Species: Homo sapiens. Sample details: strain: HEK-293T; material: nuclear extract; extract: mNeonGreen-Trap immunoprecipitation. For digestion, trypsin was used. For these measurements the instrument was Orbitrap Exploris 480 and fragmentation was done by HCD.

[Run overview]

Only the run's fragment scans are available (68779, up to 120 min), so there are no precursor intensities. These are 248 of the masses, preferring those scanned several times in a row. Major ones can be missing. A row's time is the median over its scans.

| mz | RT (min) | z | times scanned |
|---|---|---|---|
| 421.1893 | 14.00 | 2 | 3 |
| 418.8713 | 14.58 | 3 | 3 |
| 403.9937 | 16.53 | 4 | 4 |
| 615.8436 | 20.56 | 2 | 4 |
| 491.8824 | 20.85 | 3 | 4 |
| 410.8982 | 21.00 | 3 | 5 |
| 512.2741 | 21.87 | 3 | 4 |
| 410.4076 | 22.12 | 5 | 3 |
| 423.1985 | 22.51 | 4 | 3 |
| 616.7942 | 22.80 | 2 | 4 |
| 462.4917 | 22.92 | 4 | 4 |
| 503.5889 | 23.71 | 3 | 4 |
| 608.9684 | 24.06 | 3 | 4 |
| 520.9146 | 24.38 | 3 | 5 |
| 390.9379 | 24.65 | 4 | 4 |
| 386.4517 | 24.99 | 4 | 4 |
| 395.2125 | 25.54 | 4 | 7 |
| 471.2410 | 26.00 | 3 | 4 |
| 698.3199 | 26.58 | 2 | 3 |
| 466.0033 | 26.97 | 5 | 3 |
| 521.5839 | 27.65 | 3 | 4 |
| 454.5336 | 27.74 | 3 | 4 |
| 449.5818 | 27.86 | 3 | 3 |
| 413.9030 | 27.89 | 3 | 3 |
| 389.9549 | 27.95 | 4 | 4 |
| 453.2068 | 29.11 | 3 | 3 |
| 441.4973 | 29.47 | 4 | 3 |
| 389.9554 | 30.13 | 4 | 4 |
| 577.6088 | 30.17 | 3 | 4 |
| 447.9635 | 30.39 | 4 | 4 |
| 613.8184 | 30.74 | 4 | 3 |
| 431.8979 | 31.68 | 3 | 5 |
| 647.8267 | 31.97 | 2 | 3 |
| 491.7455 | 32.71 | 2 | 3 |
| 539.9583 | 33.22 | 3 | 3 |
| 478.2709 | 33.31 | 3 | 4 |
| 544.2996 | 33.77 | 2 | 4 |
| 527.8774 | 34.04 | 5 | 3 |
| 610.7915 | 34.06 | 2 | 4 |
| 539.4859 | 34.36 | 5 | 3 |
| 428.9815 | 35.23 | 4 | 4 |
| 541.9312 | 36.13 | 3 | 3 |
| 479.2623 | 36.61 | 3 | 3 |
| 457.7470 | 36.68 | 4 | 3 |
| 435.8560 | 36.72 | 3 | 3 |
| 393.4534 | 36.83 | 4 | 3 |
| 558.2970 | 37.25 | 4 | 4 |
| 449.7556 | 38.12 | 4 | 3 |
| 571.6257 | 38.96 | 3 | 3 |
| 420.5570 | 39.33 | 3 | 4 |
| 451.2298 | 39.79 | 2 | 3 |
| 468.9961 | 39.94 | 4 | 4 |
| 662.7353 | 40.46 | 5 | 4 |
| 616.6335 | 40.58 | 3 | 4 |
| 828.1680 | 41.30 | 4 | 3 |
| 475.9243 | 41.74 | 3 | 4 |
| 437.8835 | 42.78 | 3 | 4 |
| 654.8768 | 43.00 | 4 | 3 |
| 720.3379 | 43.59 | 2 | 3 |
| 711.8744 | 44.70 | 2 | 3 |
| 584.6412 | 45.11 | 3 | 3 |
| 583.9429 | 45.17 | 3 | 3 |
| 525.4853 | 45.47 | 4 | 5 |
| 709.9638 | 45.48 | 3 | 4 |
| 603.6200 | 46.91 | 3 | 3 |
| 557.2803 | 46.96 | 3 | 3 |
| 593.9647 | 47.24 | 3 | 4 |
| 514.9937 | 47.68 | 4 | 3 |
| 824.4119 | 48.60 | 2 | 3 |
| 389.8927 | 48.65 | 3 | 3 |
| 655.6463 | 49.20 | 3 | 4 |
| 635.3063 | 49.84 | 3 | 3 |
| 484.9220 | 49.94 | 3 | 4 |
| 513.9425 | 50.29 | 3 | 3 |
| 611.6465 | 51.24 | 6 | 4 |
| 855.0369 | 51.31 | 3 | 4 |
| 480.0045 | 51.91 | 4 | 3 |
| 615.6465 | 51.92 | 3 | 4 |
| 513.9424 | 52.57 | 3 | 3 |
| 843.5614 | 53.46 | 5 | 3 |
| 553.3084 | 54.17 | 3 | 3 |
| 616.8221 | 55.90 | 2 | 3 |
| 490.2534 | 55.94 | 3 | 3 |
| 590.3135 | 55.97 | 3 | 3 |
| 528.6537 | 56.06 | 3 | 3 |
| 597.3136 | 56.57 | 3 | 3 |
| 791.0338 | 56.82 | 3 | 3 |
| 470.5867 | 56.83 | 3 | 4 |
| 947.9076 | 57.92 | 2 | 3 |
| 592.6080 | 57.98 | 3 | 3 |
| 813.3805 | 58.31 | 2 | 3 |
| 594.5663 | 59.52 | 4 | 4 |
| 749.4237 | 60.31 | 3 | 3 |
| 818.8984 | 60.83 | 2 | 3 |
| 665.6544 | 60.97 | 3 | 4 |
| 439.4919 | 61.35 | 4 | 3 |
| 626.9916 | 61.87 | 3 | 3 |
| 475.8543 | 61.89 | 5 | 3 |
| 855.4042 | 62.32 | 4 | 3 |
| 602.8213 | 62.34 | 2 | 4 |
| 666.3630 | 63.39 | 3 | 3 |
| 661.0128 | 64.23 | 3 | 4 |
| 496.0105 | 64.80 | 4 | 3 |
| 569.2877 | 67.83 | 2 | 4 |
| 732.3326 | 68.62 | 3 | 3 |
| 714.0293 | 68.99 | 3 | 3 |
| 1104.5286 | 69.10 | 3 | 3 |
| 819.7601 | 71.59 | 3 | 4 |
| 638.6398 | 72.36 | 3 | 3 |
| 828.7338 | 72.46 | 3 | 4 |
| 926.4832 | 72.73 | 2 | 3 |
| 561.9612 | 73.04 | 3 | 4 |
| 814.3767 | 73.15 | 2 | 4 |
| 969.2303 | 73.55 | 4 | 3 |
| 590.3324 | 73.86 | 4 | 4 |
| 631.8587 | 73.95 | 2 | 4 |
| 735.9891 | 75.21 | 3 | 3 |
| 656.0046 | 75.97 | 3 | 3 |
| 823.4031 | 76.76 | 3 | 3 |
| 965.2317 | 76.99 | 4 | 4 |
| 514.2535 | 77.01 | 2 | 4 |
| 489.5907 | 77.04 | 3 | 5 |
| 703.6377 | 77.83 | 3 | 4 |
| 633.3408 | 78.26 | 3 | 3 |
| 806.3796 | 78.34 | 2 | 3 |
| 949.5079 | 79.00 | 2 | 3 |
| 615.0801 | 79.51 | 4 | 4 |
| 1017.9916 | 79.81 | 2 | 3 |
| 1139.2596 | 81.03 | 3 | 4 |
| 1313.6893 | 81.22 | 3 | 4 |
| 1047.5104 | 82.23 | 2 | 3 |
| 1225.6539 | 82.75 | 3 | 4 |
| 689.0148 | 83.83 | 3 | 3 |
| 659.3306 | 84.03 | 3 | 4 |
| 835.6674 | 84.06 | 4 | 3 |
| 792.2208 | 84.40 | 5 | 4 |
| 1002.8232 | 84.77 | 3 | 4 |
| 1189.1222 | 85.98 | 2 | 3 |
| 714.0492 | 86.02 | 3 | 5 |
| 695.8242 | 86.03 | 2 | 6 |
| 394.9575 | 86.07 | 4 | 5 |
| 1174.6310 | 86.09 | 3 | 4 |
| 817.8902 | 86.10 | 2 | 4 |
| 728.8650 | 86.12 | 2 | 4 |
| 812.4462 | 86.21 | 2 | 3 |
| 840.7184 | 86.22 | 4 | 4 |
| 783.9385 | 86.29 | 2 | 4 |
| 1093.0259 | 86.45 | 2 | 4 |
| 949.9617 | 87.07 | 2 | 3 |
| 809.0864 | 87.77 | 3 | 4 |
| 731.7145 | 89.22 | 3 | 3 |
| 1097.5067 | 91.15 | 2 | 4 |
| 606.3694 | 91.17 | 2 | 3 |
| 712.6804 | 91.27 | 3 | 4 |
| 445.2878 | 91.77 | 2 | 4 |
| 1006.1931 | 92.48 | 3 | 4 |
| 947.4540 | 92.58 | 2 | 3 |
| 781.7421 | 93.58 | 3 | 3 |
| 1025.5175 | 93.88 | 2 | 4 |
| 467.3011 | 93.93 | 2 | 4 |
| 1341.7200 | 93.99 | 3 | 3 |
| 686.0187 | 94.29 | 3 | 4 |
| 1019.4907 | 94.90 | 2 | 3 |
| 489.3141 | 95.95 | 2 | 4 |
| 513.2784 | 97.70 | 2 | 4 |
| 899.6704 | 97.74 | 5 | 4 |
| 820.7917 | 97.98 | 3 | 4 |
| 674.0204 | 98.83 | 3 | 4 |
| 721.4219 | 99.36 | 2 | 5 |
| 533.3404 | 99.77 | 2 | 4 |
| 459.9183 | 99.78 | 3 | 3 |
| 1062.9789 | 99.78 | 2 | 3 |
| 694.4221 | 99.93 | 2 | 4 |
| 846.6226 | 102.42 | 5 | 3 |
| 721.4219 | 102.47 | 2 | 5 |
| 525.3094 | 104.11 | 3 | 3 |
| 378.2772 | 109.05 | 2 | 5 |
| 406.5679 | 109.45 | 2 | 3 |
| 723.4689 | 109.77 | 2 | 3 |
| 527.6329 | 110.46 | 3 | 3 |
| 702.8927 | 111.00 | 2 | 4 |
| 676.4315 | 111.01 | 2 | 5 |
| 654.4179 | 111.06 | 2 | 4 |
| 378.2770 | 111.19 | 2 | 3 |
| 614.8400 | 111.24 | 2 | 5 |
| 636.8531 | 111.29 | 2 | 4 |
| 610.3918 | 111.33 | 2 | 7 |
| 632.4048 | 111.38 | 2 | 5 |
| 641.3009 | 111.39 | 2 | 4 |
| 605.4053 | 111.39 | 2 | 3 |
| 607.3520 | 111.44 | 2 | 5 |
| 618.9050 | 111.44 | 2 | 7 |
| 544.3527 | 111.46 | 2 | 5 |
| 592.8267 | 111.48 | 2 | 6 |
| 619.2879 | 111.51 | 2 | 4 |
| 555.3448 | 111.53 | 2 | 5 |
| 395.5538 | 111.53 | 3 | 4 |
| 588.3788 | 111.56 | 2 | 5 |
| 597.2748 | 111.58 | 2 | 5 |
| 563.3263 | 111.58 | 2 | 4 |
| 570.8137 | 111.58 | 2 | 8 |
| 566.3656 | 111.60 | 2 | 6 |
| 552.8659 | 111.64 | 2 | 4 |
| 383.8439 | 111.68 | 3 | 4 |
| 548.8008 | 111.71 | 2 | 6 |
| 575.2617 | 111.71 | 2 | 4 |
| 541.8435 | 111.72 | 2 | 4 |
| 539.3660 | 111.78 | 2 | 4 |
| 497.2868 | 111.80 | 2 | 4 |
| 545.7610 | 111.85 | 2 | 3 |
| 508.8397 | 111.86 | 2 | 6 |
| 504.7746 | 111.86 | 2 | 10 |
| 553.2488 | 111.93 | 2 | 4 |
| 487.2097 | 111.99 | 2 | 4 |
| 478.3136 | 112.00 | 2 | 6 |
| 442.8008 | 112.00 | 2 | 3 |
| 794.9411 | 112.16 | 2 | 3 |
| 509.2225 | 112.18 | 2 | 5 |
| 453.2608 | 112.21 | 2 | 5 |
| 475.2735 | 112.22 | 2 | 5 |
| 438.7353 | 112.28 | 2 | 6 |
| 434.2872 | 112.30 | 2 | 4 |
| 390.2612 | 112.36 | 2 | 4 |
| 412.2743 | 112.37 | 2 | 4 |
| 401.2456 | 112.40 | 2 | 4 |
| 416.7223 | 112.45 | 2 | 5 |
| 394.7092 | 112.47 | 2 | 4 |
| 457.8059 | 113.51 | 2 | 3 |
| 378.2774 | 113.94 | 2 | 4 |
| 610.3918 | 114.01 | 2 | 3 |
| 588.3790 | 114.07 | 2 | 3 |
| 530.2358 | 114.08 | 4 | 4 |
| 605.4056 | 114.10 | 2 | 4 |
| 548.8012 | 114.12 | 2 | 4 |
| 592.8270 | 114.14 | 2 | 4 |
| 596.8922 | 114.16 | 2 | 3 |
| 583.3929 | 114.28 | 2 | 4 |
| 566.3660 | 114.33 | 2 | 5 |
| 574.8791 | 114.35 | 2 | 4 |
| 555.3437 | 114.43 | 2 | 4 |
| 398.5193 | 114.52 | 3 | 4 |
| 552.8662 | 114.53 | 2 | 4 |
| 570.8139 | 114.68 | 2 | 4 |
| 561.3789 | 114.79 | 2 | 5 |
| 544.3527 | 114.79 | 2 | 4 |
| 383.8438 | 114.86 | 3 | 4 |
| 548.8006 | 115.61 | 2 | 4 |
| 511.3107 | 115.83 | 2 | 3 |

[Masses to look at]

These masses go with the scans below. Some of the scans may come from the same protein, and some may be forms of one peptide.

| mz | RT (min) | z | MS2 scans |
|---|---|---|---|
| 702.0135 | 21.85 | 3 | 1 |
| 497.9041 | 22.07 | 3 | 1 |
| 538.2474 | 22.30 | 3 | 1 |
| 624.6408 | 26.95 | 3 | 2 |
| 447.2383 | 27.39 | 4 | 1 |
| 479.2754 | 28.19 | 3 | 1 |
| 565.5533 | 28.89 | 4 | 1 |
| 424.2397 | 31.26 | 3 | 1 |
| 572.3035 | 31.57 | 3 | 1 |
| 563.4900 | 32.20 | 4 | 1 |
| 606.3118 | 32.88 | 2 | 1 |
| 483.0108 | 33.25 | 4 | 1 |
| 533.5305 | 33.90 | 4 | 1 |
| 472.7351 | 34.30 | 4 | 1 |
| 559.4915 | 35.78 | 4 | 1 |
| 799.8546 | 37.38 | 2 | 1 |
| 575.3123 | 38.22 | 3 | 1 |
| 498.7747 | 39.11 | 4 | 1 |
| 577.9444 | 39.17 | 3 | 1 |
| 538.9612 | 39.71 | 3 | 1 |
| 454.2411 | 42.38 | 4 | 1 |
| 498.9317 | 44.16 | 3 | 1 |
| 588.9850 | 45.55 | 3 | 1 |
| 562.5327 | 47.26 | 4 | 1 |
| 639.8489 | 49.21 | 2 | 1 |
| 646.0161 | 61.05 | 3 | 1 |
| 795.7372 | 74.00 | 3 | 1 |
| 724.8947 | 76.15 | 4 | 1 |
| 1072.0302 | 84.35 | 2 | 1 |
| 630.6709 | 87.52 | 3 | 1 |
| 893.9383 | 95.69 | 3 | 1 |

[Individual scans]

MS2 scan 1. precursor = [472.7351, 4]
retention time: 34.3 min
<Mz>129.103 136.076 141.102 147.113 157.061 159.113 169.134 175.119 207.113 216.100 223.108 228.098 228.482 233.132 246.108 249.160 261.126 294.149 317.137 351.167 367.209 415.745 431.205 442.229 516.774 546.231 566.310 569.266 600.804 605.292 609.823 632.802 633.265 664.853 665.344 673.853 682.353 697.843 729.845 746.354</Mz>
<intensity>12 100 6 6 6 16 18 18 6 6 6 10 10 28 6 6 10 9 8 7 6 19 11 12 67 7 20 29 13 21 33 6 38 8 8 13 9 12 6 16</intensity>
Best candidate: YSGAYGASVSDEELKRR (0.90)
Peaks accounted for: 136.076 (imm. Y) | 175.119 (y1) | 223.108 (a2) | 415.745 (y6^2) | 516.774 (y8^2) | 566.310 (y9^2) | 609.823 (y10^2) | 664.853 (y12-H2O^2) | 665.344 (y12-NH3^2) | 673.853 (y12^2)

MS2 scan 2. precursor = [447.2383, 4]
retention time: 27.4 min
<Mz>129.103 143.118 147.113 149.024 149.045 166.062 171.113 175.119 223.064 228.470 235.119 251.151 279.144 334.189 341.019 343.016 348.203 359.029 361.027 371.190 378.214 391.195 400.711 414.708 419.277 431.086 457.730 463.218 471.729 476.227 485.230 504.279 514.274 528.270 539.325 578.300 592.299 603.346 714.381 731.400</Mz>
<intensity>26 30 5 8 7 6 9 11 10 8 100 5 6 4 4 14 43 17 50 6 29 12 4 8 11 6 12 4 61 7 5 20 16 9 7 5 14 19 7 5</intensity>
Best candidate: RRANENSNIQVLSER (0.99)
Peaks accounted for: 175.119 (y1) | 371.190 (b6^2) | 391.195 (y3) | 414.708 (b7^2) | 463.218 (b8-NH3^2) | 471.729 (b8^2) | 504.279 (y4) | 514.274 (y9-H2O^2) | 528.270 (b9^2) | 592.299 (b10^2) | 603.346 (y5) | 714.381 (y6-NH3) | 731.400 (y6)

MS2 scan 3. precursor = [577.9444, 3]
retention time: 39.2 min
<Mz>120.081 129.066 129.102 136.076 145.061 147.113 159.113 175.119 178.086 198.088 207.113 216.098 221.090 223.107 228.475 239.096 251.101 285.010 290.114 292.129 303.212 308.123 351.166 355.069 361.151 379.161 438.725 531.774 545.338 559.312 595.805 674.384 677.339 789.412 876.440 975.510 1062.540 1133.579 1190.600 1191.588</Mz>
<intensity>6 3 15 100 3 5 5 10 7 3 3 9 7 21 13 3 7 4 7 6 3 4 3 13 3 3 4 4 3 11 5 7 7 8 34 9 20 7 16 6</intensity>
Relative to scan 1, the neutral mass is about 156.10 Da lighter. Recurring here: scan 1's y1. Moved by the same mass, divided by the ion's charge: that scan's y8^2 to 438.725 (y7^2 here), y10^2 to 531.774 (y9^2 here), y12^2 to 595.805 (y11^2 here).
Best candidate: YSGAYGASVSDEELKR (0.99)
Peaks accounted for: 129.066 (internal GA) | 136.076 (imm. Y) | 145.061 (internal SG) | 175.119 (y1) | 198.088 (internal SGA-H2O) | 216.098 (internal SGA) | 221.090 (internal YG) | 223.107 (a2) | 251.101 (b2) | 290.114 (b3-H2O) | 292.129 (internal GAY) | 303.212 (y2) | 308.123 (b3) | 351.166 (a4) | 361.151 (b4-H2O) | 379.161 (b4) | 438.725 (y7^2) | 531.774 (y9^2) | 545.338 (y4) | 595.805 (y11^2) | 674.384 (y5) | 677.339 (y12^2) | 789.412 (y6) | 876.440 (y7) | 975.510 (y8) | 1062.540 (y9) | 1133.579 (y10) | 1190.600 (y11)

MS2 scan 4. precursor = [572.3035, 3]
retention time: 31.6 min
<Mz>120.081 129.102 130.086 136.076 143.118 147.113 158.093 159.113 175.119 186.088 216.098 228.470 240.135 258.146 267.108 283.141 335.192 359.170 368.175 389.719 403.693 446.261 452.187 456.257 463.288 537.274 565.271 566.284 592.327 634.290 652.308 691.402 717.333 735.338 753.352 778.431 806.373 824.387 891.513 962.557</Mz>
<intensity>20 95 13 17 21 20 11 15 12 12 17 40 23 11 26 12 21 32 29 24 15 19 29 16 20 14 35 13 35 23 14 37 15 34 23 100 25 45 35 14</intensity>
Best candidate: HEQGLSTALSVEKTSK (0.99)
Peaks accounted for: 129.102 (y1-H2O) | 130.086 (y1-NH3) | 147.113 (y1) | 158.093 (internal QG-CO) | 186.088 (internal QG) | 240.135 (internal EK-H2O) | 258.146 (internal EK) | 267.108 (b2) | 283.141 (b5^2) | 335.192 (y3) | 368.175 (b7-H2O^2) | 389.719 (y7^2) | 403.693 (b8-H2O^2) | 446.261 (y8^2) | 452.187 (b4) | 463.288 (y4) | 537.274 (a5) | 565.271 (b5) | 592.327 (y5) | 634.290 (b6-H2O) | 652.308 (b6) | 691.402 (y6) | 735.338 (b7-H2O) | 753.352 (b7) | 778.431 (y7) | 806.373 (b8-H2O) | 824.387 (b8) | 891.513 (y8) | 962.557 (y9)

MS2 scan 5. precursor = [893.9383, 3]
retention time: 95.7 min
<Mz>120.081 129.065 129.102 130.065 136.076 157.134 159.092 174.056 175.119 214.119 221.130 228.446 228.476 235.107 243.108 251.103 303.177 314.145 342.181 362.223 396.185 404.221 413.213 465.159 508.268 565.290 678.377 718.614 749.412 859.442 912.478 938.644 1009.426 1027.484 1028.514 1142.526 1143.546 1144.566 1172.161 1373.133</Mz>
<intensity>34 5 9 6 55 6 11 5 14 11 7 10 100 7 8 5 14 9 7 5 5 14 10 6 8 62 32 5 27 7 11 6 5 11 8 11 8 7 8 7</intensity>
Best candidate: no peptide assigned

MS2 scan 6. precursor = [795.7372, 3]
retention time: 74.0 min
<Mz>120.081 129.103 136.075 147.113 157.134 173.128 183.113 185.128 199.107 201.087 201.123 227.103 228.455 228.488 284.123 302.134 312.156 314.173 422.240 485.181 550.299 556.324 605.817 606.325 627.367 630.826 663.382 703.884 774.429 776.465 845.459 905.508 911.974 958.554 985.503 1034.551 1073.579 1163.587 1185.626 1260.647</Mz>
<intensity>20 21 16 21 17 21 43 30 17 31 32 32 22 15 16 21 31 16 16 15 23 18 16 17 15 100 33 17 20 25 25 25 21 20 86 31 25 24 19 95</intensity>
Best candidate: AETLM(+15.99)TVTDPVHDIAFAPNLGR as its M+1 isotope (0.90)
Peaks accounted for: 120.081 (imm. F) | 201.087 (b2) | 284.123 (b3-H2O) | 302.134 (b3) | 312.156 (internal DPV) | 556.324 (y5) | 605.817 (y11^2) | 627.367 (y6) | 703.884 (y13^2) | 774.429 (y7) | 845.459 (y8) | 911.974 (y17^2) | 958.554 (y9) | 985.503 (y18^2) | 1073.579 (y10)
Probable second peptide in the scan: LSEPEEELLQQFK [z=2] - 147.113 (y1) | 201.123 (b2) | 422.240 (y3) | 550.299 (y4) | 663.382 (y5) | 776.465 (y6) | 905.508 (y7) | 1034.551 (y8) | 1260.647 (y10)

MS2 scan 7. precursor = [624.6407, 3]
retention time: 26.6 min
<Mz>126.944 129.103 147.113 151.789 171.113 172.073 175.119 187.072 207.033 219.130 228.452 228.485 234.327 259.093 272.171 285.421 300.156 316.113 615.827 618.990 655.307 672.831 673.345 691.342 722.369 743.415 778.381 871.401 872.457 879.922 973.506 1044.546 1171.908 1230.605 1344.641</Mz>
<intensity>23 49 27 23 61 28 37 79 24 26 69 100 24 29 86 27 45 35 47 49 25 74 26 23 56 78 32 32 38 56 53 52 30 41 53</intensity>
Best candidate: LGEEVNGEATESQQKPR (0.99)
Peaks accounted for: 171.113 (b2) | 172.073 (internal NG) | 175.119 (y1) | 187.072 (internal GE) | 259.093 (internal EE) | 272.171 (y2) | 300.156 (b3) | 316.113 (internal GEE) | 672.831 (y12^2) | 722.369 (y13^2) | 743.415 (y6) | 778.381 (y14-NH3^2) | 871.401 (y16-NH3^2) | 872.457 (y7) | 879.922 (y16^2) | 973.506 (y8) | 1044.546 (y9) | 1230.605 (y11) | 1344.641 (y12)

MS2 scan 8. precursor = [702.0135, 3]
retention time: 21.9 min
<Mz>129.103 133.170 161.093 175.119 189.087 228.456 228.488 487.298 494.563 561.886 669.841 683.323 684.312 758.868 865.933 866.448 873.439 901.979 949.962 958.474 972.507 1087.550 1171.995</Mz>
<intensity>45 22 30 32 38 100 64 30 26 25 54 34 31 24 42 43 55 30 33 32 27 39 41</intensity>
Best candidate: STNATNSNVKDVGAEEPSRK (0.90)
Peaks accounted for: 129.103 (y1-H2O) | 161.093 (a2) | 189.087 (b2) | 487.298 (y4) | 865.933 (y16^2) | 873.439 (y8) | 949.962 (y18-NH3^2) | 958.474 (y18^2) | 972.507 (y9)

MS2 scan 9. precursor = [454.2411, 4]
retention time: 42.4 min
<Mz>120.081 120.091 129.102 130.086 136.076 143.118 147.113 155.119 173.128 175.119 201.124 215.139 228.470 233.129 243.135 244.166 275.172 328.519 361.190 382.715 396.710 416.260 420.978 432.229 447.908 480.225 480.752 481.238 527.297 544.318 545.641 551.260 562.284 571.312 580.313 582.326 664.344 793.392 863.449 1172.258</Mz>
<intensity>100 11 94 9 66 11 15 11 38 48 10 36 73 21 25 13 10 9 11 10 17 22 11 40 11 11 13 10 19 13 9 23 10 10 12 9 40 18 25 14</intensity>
Best candidate: QGLREHAAPYFQQLR (0.99)
Peaks accounted for: 120.081 (imm. F) | 136.076 (imm. Y) | 175.119 (y1) | 361.190 (b6^2) | 396.710 (b7^2) | 416.260 (y3) | 432.229 (b8^2) | 480.752 (b9^2) | 527.297 (y4-NH3) | 544.318 (y4) | 562.284 (b10^2) | 863.449 (b8)

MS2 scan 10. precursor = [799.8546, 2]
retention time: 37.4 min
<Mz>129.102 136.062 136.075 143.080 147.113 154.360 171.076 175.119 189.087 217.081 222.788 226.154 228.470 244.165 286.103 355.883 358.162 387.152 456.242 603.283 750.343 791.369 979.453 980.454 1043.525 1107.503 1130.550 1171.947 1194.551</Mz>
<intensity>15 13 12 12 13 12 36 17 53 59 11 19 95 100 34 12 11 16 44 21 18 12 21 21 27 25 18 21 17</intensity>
Best candidate: SESTSGATQFM(+15.99)PDPK (0.99)
Peaks accounted for: 129.102 (y1-H2O) | 147.113 (y1) | 189.087 (a2) | 217.081 (b2) | 226.154 (y2-H2O) | 244.165 (y2) | 286.103 (b3-H2O) | 387.152 (b4-H2O) | 456.242 (y4) | 603.283 (y5) | 750.343 (y6) | 979.453 (y8) | 980.454 (y8 iso1) | 1107.503 (y10) | 1130.550 (y11-CH4SO) | 1194.551 (y11)

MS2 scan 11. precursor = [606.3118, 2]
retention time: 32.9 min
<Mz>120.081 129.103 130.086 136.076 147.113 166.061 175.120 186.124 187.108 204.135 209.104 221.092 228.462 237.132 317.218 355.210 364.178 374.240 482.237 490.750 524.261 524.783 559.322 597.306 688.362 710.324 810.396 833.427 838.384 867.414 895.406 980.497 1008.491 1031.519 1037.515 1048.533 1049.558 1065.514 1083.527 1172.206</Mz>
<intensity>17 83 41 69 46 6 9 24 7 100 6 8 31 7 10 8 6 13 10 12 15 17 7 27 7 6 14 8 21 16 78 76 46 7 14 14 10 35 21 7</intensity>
Best candidate: YGFREGQGLGK (0.99)
Peaks accounted for: 120.081 (imm. F) | 129.103 (y1-H2O) | 130.086 (y1-NH3) | 136.076 (imm. Y) | 147.113 (y1) | 186.124 (y2-H2O) | 187.108 (y2-NH3) | 204.135 (y2) | 221.092 (b2) | 317.218 (y3) | 374.240 (y4) | 524.261 (b4) | 524.783 (y10^2) | 559.322 (y6) | 597.306 (prec-H2O^2) | 688.362 (y7) | 710.324 (b6) | 810.396 (a7) | 838.384 (b7) | 867.414 (a8) | 895.406 (b8) | 980.497 (a9) | 1008.491 (b9) | 1031.519 (y10-NH3) | 1037.515 (a10) | 1065.514 (b10)

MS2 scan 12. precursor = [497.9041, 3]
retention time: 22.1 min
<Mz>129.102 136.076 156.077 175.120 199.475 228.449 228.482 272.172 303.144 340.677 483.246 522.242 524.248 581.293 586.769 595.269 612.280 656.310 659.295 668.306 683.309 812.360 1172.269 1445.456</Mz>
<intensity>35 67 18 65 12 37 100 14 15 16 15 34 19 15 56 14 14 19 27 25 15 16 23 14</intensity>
Best candidate: YREYAERGYER (0.99)
Peaks accounted for: 136.076 (imm. Y) | 175.120 (y1) | 303.144 (b2-NH3) | 340.677 (y5^2) | 522.242 (y8^2) | 524.248 (y4) | 586.769 (y9^2) | 612.280 (b4) | 656.310 (y10-NH3^2) | 659.295 (b10^2) | 683.309 (b5) | 812.360 (b6)

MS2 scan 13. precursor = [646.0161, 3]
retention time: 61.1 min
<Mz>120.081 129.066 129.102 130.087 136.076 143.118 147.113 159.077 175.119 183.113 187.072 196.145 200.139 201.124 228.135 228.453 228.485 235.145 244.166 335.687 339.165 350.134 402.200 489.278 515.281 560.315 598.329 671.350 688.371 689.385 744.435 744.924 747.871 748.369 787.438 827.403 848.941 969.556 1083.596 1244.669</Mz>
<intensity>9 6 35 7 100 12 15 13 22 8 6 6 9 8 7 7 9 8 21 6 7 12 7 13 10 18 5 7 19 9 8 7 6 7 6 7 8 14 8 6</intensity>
Best candidate: DAYVYLKNPPRDFLPK (0.90)
Peaks accounted for: 120.081 (imm. F) | 129.102 (y1-H2O) | 130.087 (y1-NH3) | 136.076 (imm. Y) | 147.113 (y1) | 159.077 (a2) | 187.072 (b2) | 244.166 (y2) | 350.134 (b3) | 969.556 (y8) | 1083.596 (y9)

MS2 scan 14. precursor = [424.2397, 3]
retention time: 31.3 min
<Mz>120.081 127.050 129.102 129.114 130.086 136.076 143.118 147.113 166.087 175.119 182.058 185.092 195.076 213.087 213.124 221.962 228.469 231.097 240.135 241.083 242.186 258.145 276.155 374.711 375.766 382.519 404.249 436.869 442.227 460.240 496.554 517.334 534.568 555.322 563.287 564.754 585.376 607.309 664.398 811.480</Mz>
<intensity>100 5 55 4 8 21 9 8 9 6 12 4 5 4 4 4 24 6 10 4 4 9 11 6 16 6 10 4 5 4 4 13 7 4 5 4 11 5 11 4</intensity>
Best candidate: KETTFFLKEK (0.99)
Peaks accounted for: 120.081 (imm. F) | 129.102 (y1-H2O) | 130.086 (y1-NH3) | 147.113 (y1) | 213.087 (internal ET-H2O) | 231.097 (internal ET) | 240.135 (b2-H2O) | 242.186 (internal LK) | 258.145 (b2) | 276.155 (y2) | 404.249 (y3) | 442.227 (b4-H2O) | 460.240 (b4) | 517.334 (y4) | 563.287 (y9-NH3^2) | 607.309 (b5) | 664.398 (y5) | 811.480 (y6)

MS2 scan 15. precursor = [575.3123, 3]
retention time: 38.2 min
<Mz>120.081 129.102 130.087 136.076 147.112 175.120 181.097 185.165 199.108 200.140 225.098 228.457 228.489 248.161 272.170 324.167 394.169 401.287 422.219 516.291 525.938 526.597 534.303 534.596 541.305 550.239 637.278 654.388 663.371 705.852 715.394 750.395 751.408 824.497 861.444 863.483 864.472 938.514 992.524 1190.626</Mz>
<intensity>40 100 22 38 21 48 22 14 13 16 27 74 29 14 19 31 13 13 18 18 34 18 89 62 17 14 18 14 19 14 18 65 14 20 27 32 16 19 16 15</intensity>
Best candidate: HSVPLPTELSSEAKTK (0.99)
Peaks accounted for: 129.102 (y1-H2O) | 130.087 (y1-NH3) | 147.112 (y1) | 225.098 (b2) | 248.161 (y2) | 324.167 (b3) | 422.219 (b8-H2O^2) | 516.291 (b5-H2O) | 534.303 (b5) | 663.371 (y6) | 750.395 (y7) | 861.444 (b8) | 863.483 (y8) | 992.524 (y9) | 1190.626 (y11)

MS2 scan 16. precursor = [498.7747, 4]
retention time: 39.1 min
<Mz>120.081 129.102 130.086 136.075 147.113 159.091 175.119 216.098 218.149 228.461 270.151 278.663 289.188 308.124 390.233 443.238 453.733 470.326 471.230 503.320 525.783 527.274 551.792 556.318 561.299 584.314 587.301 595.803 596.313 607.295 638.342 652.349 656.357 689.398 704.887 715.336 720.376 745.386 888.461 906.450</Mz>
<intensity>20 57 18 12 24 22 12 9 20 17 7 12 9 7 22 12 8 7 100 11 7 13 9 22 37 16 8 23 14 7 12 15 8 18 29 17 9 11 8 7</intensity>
Best candidate: ARENIPTDRHIWITAAK (0.99)
Peaks accounted for: 129.102 (y1-H2O) | 130.086 (y1-NH3) | 147.113 (y1) | 159.091 (imm. W) | 218.149 (y2) | 289.188 (y3) | 390.233 (y4) | 443.238 (a4) | 471.230 (b4) | 503.320 (y5) | 527.274 (b9^2) | 556.318 (a5) | 584.314 (b5) | 595.803 (b10^2) | 607.295 (internal PTDRH) | 652.349 (b11^2) | 656.357 (y11^2) | 689.398 (y6) | 704.887 (y12^2) | 720.376 (internal PTDRHI) | 745.386 (b12^2)

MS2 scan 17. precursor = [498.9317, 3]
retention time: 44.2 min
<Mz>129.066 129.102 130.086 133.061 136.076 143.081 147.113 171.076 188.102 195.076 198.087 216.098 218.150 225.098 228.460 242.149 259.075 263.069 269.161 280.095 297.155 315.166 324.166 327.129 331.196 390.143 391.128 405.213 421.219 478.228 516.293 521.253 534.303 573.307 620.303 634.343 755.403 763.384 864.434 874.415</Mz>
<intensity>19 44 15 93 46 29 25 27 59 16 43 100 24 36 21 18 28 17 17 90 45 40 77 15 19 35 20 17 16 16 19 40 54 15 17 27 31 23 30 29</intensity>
Relative to scan 15, this peptide measures about 229.14 Da lighter. Shared peaks include that scan's b2, b3, b5 and y1. Moved by the same mass: scan 15's y7 to 521.253 (y5 here), y8 to 634.343 (y6 here), y9 to 763.384 (y7 here).
Best candidate: HSVPLPTELSSEAK (0.99)
Peaks accounted for: 129.102 (y1-H2O) | 130.086 (y1-NH3) | 147.113 (y1) | 218.150 (y2) | 225.098 (b2) | 324.166 (b3) | 421.219 (b4) | 516.293 (b5-H2O) | 521.253 (y5) | 534.303 (b5) | 634.343 (y6) | 763.384 (y7) | 864.434 (y8)

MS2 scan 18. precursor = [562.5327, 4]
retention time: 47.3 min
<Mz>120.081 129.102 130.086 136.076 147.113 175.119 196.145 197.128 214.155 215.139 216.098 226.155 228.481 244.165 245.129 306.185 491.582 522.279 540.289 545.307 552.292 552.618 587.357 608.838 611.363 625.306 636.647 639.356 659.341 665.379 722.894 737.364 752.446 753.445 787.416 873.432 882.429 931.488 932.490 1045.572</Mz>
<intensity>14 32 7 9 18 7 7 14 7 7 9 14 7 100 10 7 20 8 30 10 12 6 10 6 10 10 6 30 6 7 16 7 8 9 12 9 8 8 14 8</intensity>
Best candidate: (-17.03)-QLVARPDVVEM(+15.99)HDVTAQDPK (0.60); or other (0.40)
Peaks accounted for: 129.102 (y1-H2O) | 130.086 (y1-NH3) | 147.113 (y1) | 197.128 (a2) | 226.155 (y2-H2O) | 244.165 (y2) | 306.185 (b3-H2O) | 659.341 (y6) | 873.432 (y8)
Probable second peptide in the scan: ARPNTVISQEPFVPK [z=3] - 540.289 (b5) | 587.357 (y5) | 639.356 (b6) | 752.446 (b7) | 931.488 (y8)

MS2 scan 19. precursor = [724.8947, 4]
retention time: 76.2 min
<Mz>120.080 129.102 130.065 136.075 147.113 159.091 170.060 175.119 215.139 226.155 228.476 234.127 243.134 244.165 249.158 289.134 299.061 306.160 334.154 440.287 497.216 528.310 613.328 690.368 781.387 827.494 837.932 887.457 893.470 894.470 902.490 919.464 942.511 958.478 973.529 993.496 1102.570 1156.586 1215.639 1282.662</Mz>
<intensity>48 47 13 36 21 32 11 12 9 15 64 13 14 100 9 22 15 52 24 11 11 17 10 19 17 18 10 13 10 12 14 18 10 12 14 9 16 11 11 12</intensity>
Best candidate: KSNVVIQEEELELAVLEAGSSEAVKPK (0.90)
Peaks accounted for: 129.102 (y1-H2O) | 147.113 (y1) | 226.155 (y2-H2O) | 244.165 (y2) | 440.287 (internal VVIQ) | 528.310 (b5) | 894.470 (y25^3) | 902.490 (y9) | 973.529 (y10) | 1102.570 (y11) | 1156.586 (b10) | 1215.639 (y12)

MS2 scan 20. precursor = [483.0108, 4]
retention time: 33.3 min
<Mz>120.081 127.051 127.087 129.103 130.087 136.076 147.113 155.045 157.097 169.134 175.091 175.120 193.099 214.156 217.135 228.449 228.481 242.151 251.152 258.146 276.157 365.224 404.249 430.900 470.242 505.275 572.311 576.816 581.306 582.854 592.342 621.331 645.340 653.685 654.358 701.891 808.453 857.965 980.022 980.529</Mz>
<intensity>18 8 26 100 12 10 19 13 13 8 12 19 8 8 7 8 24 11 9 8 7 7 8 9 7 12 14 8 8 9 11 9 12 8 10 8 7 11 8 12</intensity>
Best candidate: NGNLQLHTDKGSFLKEK (0.99)
Peaks accounted for: 120.081 (imm. F) | 129.103 (y1-H2O) | 130.087 (y1-NH3) | 147.113 (y1) | 155.045 (b2-NH3) | 251.152 (y6^3) | 258.146 (y2-H2O) | 276.157 (y2) | 404.249 (y3) | 576.816 (y10^2) | 645.340 (y11^2) | 701.891 (y12^2) | 808.453 (y7)

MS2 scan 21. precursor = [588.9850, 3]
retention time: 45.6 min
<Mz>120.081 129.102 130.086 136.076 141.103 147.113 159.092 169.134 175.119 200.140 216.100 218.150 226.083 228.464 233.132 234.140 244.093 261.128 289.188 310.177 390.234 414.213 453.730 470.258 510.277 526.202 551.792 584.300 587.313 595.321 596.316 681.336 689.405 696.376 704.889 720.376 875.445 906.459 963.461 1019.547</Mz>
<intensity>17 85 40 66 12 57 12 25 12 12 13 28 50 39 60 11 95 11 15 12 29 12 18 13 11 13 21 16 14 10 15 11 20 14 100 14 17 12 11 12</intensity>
Compared with scan 16, the neutral mass is about 227.14 Da lighter. The peaks in common include that scan's y1, y2, y3, y4, y6 and y12^2. Shifted by that mass: scan 16's b4 to 244.093 (b2 here).
Best candidate: ENIPTDRHIWITAAK (0.99)
Peaks accounted for: 129.102 (y1-H2O) | 130.086 (y1-NH3) | 147.113 (y1) | 159.092 (imm. W) | 200.140 (y2-H2O) | 216.100 (a2) | 218.150 (y2) | 226.083 (b2-H2O) | 244.093 (b2) | 289.188 (y3) | 390.234 (y4) | 689.405 (y6) | 696.376 (y12-NH3^2) | 704.889 (y12^2) | 720.376 (internal PTDRHI) | 963.461 (b8)

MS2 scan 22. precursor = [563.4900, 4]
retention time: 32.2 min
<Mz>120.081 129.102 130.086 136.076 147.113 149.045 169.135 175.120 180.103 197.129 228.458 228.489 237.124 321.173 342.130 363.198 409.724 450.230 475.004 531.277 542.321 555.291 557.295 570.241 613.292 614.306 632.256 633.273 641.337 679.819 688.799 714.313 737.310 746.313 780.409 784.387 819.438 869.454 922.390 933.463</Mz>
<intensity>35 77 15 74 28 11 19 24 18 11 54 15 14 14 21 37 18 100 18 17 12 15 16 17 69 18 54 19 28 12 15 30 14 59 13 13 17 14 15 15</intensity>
Best candidate: LM(+15.99)DHGQSHPEDIDM(+15.99)YSTRS (0.90)
Peaks accounted for: 136.076 (imm. Y) | 197.129 (b2-CH4SO) | 342.130 (internal PED) | 363.198 (y3) | 450.230 (y4) | 570.241 (internal PEDID) | 613.292 (y5) | 632.256 (b11^2) | 688.799 (b12^2) | 737.310 (b13-H2O^2) | 746.313 (b13^2) | 922.390 (b8)

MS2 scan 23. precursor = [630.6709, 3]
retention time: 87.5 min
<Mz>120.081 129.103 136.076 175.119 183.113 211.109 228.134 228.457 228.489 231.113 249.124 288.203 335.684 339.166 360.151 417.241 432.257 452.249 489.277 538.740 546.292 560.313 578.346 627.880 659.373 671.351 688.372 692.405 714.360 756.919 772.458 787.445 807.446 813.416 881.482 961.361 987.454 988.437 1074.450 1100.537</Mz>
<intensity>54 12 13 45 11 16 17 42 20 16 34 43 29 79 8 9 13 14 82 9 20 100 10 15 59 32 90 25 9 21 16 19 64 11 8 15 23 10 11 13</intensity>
Best candidate: EFTEEVRNLLLEEIR (0.99)
Peaks accounted for: 120.081 (imm. F) | 175.119 (y1) | 228.134 (internal NL) | 249.124 (a2) | 288.203 (y2) | 360.151 (b3-H2O) | 417.241 (y3) | 546.292 (y4) | 578.346 (y9^2) | 627.880 (y10^2) | 659.373 (y5) | 692.405 (y11^2) | 756.919 (y12^2) | 772.458 (y6) | 807.446 (y13^2) | 987.454 (b8-H2O) | 988.437 (b8-NH3) | 1100.537 (b9-H2O)

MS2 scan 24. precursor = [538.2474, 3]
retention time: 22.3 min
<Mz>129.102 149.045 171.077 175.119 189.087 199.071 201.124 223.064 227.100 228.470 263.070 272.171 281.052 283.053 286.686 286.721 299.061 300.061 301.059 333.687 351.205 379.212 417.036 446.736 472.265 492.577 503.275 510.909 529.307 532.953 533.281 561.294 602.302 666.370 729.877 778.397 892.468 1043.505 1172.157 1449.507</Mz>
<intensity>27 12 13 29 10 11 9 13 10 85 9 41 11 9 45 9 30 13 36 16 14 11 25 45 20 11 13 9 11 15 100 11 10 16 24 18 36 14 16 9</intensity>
Best candidate: ESEM(+15.99)DLPEHKEPR (0.99)
Peaks accounted for: 175.119 (y1) | 189.087 (a2) | 199.071 (b2-H2O) | 272.171 (y2) | 333.687 (y5^2) | 446.736 (y7^2) | 503.275 (y8^2) | 529.307 (y4) | 666.370 (y5) | 892.468 (y7)

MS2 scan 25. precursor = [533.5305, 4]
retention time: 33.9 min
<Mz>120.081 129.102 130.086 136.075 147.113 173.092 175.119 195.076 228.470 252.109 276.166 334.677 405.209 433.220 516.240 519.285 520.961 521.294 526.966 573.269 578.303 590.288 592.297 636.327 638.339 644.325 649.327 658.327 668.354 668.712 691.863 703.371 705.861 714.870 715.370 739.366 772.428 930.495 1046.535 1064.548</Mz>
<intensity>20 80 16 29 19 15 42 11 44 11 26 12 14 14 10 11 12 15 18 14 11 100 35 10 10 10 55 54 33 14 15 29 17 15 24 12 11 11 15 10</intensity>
Best candidate: EELRQTVAHHNLLGQETR (0.99)
Peaks accounted for: 175.119 (y1) | 252.109 (internal HN) | 276.166 (y2) | 405.209 (y3) | 516.240 (y4-NH3) | 590.288 (y5) | 592.297 (b10-H2O^2) | 649.327 (b11-H2O^2) | 658.327 (b11^2) | 703.371 (y6) | 705.861 (b12-H2O^2) | 714.870 (b12^2) | 715.370 (b12^2 iso1) | 739.366 (b6-H2O) | 930.495 (y8) | 1046.535 (b9-H2O) | 1064.548 (b9)

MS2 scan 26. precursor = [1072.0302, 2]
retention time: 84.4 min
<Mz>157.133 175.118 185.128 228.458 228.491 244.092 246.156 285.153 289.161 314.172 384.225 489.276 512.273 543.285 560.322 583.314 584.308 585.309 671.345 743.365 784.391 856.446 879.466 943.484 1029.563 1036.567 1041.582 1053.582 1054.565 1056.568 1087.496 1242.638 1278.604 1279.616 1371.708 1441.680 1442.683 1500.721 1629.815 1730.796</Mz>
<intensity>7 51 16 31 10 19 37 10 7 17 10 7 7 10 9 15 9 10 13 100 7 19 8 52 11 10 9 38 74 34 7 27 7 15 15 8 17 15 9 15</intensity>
Best candidate: LAEVTEEEWLSIPEVGDAR (0.99)
Peaks accounted for: 157.133 (a2) | 175.118 (y1) | 185.128 (b2) | 244.092 (internal GDA) | 246.156 (y2) | 314.172 (b3) | 743.365 (y7) | 856.446 (y8) | 943.484 (y9) | 1056.568 (y10) | 1087.496 (b9) | 1242.638 (y11) | 1371.708 (y12) | 1500.721 (y13) | 1730.796 (y15)

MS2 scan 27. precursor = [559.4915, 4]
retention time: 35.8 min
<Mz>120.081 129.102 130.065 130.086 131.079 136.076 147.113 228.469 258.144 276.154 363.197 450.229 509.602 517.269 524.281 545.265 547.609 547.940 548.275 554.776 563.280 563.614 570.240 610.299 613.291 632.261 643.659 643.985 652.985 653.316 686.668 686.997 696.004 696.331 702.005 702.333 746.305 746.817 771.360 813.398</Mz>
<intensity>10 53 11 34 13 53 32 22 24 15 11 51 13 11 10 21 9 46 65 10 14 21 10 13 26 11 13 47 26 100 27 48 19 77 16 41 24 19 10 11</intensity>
Compared with scan 22, the neutral mass is about 15.99 Da lighter. Shared peaks include that scan's b11^2, b13^2, y3, y4 and y5.
Best candidate: LM(+15.99)DHGQSHPEDIDMYSTRS (0.80); or LMDHGQSHPEDIDM(+15.99)YSTRS (0.10)
Peaks accounted for, assuming the first: 136.076 (imm. Y) | 363.197 (y3) | 450.229 (y4) | 570.240 (b5) | 613.291 (y5) | 632.261 (b11^2) | 746.305 (b13^2)

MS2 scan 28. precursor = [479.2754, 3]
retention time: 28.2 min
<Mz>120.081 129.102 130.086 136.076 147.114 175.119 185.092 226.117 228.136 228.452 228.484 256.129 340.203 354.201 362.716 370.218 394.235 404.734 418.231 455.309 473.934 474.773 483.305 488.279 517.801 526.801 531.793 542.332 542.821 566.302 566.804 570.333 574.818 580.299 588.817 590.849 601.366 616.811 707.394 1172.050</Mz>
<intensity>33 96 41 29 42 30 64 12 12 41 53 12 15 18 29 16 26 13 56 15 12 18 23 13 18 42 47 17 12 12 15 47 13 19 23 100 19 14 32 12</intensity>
Best candidate: RVNLSHQLNNIK (0.99)
Peaks accounted for: 120.081 (b2-NH3^2) | 129.102 (y1-H2O) | 130.086 (y1-NH3) | 147.114 (y1) | 354.201 (b6^2) | 370.218 (b3) | 418.231 (b7^2) | 455.309 (a4) | 474.773 (b8^2) | 483.305 (b4) | 488.279 (y4) | 531.793 (b9^2) | 570.333 (b5) | 580.299 (b10-NH3^2) | 588.817 (b10^2) | 601.366 (y5) | 707.394 (b6)

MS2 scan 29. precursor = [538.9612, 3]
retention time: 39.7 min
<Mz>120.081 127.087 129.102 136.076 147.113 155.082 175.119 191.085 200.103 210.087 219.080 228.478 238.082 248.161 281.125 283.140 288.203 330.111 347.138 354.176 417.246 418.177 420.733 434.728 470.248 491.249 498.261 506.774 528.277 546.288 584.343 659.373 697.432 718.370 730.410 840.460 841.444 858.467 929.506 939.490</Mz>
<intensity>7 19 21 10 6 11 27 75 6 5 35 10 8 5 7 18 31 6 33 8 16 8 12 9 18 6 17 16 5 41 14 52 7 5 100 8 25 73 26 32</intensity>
Best candidate: KQVEVLAENIQDTK (0.90)
Peaks accounted for: 120.081 (b2-H2O^2) | 129.102 (y1-H2O) | 147.113 (y1) | 248.161 (y2) | 491.249 (y4) | 584.343 (b5) | 697.432 (b6) | 718.370 (y6)

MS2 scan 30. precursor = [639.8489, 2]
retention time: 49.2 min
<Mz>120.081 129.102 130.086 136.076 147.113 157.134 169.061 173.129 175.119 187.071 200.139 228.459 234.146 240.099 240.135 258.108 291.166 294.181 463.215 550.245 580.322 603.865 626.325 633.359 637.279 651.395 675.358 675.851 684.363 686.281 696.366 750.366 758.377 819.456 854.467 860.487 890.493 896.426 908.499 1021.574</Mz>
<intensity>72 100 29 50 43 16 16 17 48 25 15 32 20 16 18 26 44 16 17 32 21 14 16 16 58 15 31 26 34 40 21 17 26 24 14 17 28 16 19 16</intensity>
Best candidate: STSLASVSQLASK (0.90)
Peaks accounted for: 129.102 (y1-H2O) | 130.086 (y1-NH3) | 147.113 (y1) | 234.146 (y2) | 258.108 (b3-H2O) | 633.359 (y6) | 819.456 (y8) | 890.493 (y9)

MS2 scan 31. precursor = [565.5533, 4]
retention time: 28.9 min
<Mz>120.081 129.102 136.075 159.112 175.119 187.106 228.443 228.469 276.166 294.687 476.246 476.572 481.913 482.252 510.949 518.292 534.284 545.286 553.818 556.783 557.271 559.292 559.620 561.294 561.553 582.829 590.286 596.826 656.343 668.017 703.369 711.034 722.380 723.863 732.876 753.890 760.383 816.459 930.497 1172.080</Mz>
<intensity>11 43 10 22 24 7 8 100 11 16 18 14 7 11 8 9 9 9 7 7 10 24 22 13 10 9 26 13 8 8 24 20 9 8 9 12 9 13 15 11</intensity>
Against scan 25, this peptide measures about 128.09 Da heavier. The peaks in common include scan 25's y1, y2, y5, y6 and y8. Moved by the same mass, divided by the ion's charge: that scan's b11^2 to 722.380 (b12^2 here).
Best candidate: KEELRQTVAHHNLLGQETR (0.99)
Peaks accounted for: 175.119 (y1) | 276.166 (y2) | 481.913 (b12^3) | 482.252 (b4-H2O) | 534.284 (y9^2) | 561.294 (prec-NH3^4) | 590.286 (y5) | 596.826 (b10^2) | 656.343 (b11-H2O^2) | 668.017 (y17^3) | 703.369 (y6) | 711.034 (y18^3) | 722.380 (b12^2) | 816.459 (y7) | 930.497 (y8)

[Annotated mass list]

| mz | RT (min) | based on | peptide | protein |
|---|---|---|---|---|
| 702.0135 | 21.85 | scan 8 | STNATNSNVKDVGAEEPSRK | ATAD5 |
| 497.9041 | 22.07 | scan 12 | YREYAERGYER | FIP1L1 |
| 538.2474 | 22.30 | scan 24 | ESEM(+15.99)DLPEHKEPR | DYNC2I1 |
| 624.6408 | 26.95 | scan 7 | LGEEVNGEATESQQKPR | EXD2 |
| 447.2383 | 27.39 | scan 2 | RRANENSNIQVLSER | FIP1L1 |
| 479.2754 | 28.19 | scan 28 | RVNLSHQLNNIK | ATAD5 |
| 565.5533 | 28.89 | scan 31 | KEELRQTVAHHNLLGQETR | DYNC2I1 |
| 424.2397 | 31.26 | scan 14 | KETTFFLKEK | ATAD5 |
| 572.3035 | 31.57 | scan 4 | HEQGLSTALSVEKTSK | RBM17 |
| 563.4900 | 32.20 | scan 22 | LM(+15.99)DHGQSHPEDIDM(+15.99)YSTRS | APOOL |
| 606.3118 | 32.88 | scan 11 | YGFREGQGLGK | RBM17 |
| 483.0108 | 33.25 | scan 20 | NGNLQLHTDKGSFLKEK | ATAD5 |
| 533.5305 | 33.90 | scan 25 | EELRQTVAHHNLLGQETR | DYNC2I1 |
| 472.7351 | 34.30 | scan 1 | YSGAYGASVSDEELKRR | CHCHD3 |
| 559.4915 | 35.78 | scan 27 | LM(+15.99)DHGQSHPEDIDMYSTRS (site uncertain) | APOOL |
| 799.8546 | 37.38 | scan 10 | SESTSGATQFM(+15.99)PDPK | APOOL |
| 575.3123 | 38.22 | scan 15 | HSVPLPTELSSEAKTK | APOOL |
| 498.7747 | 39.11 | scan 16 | ARENIPTDRHIWITAAK | PRPF6 |
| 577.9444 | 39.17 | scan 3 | YSGAYGASVSDEELKR | CHCHD3 |
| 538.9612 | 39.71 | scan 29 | KQVEVLAENIQDTK | ATAD5 |
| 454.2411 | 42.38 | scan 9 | QGLREHAAPYFQQLR | EP400 |
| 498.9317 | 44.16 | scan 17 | HSVPLPTELSSEAK | APOOL |
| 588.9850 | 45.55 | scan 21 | ENIPTDRHIWITAAK | PRPF6 |
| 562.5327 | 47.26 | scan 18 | (-17.03)-QLVARPDVVEM(+15.99)HDVTAQDPK (uncertain) | SF3B2, if the peptide is right |
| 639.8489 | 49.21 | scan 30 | STSLASVSQLASK | CDKN2AIP |
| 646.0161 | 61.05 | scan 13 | DAYVYLKNPPRDFLPK | APOOL |
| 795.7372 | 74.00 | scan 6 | AETLM(+15.99)TVTDPVHDIAFAPNLGR as its M+1 isotope | SEH1L |
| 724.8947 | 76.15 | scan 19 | KSNVVIQEEELELAVLEAGSSEAVKPK | ATAD5 |
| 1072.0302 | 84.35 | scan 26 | LAEVTEEEWLSIPEVGDAR | PRPF6 |
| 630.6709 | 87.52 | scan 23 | EFTEEVRNLLLEEIR | ATAD5 |
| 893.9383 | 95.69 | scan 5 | no label | - |

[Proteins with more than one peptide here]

- Scans 1 and 3: 2 peptides of MICOS complex subunit MIC19 (CHCHD3, Q9NX63). These scans cover residues 49-65 of its 227 residues.
- Scans 2 and 12: 2 peptides of Pre-mRNA 3'-end-processing factor FIP1 (FIP1L1, Q6UN15). These scans cover residues 330-344 and 507-517 of its 594 residues.
- Scans 4 and 11: 2 peptides of Splicing factor 45 (RBM17, Q96I25). These scans cover residues 246-272 of its 401 residues.
- Scans 8, 14, 19, 20, 23, 28 and 29: 7 peptides of ATPase family AAA domain-containing protein 5 (ATAD5, Q96QE3). These scans cover residues 116-127, 163-176, 368-394, 458-474, 503-512, 938-952 and 1277-1296 of its 1844 residues.
- Scans 10, 13, 15, 17, 22 and 27: 5 peptides of MICOS complex subunit MIC27 (APOOL, Q6UXV4). These scans cover residues 99-114 and 219-268 of its 268 residues.
- Scans 16, 21 and 26: 3 peptides of Pre-mRNA-processing factor 6 (PRPF6, O94906). These scans cover residues 149-167 and 456-472 of its 941 residues.
- Scans 24, 25 and 31: 3 peptides of Cytoplasmic dynein 2 intermediate chain 1 (DYNC2I1, Q8WVS4). These scans cover residues 44-56 and 131-149 of its 1066 residues.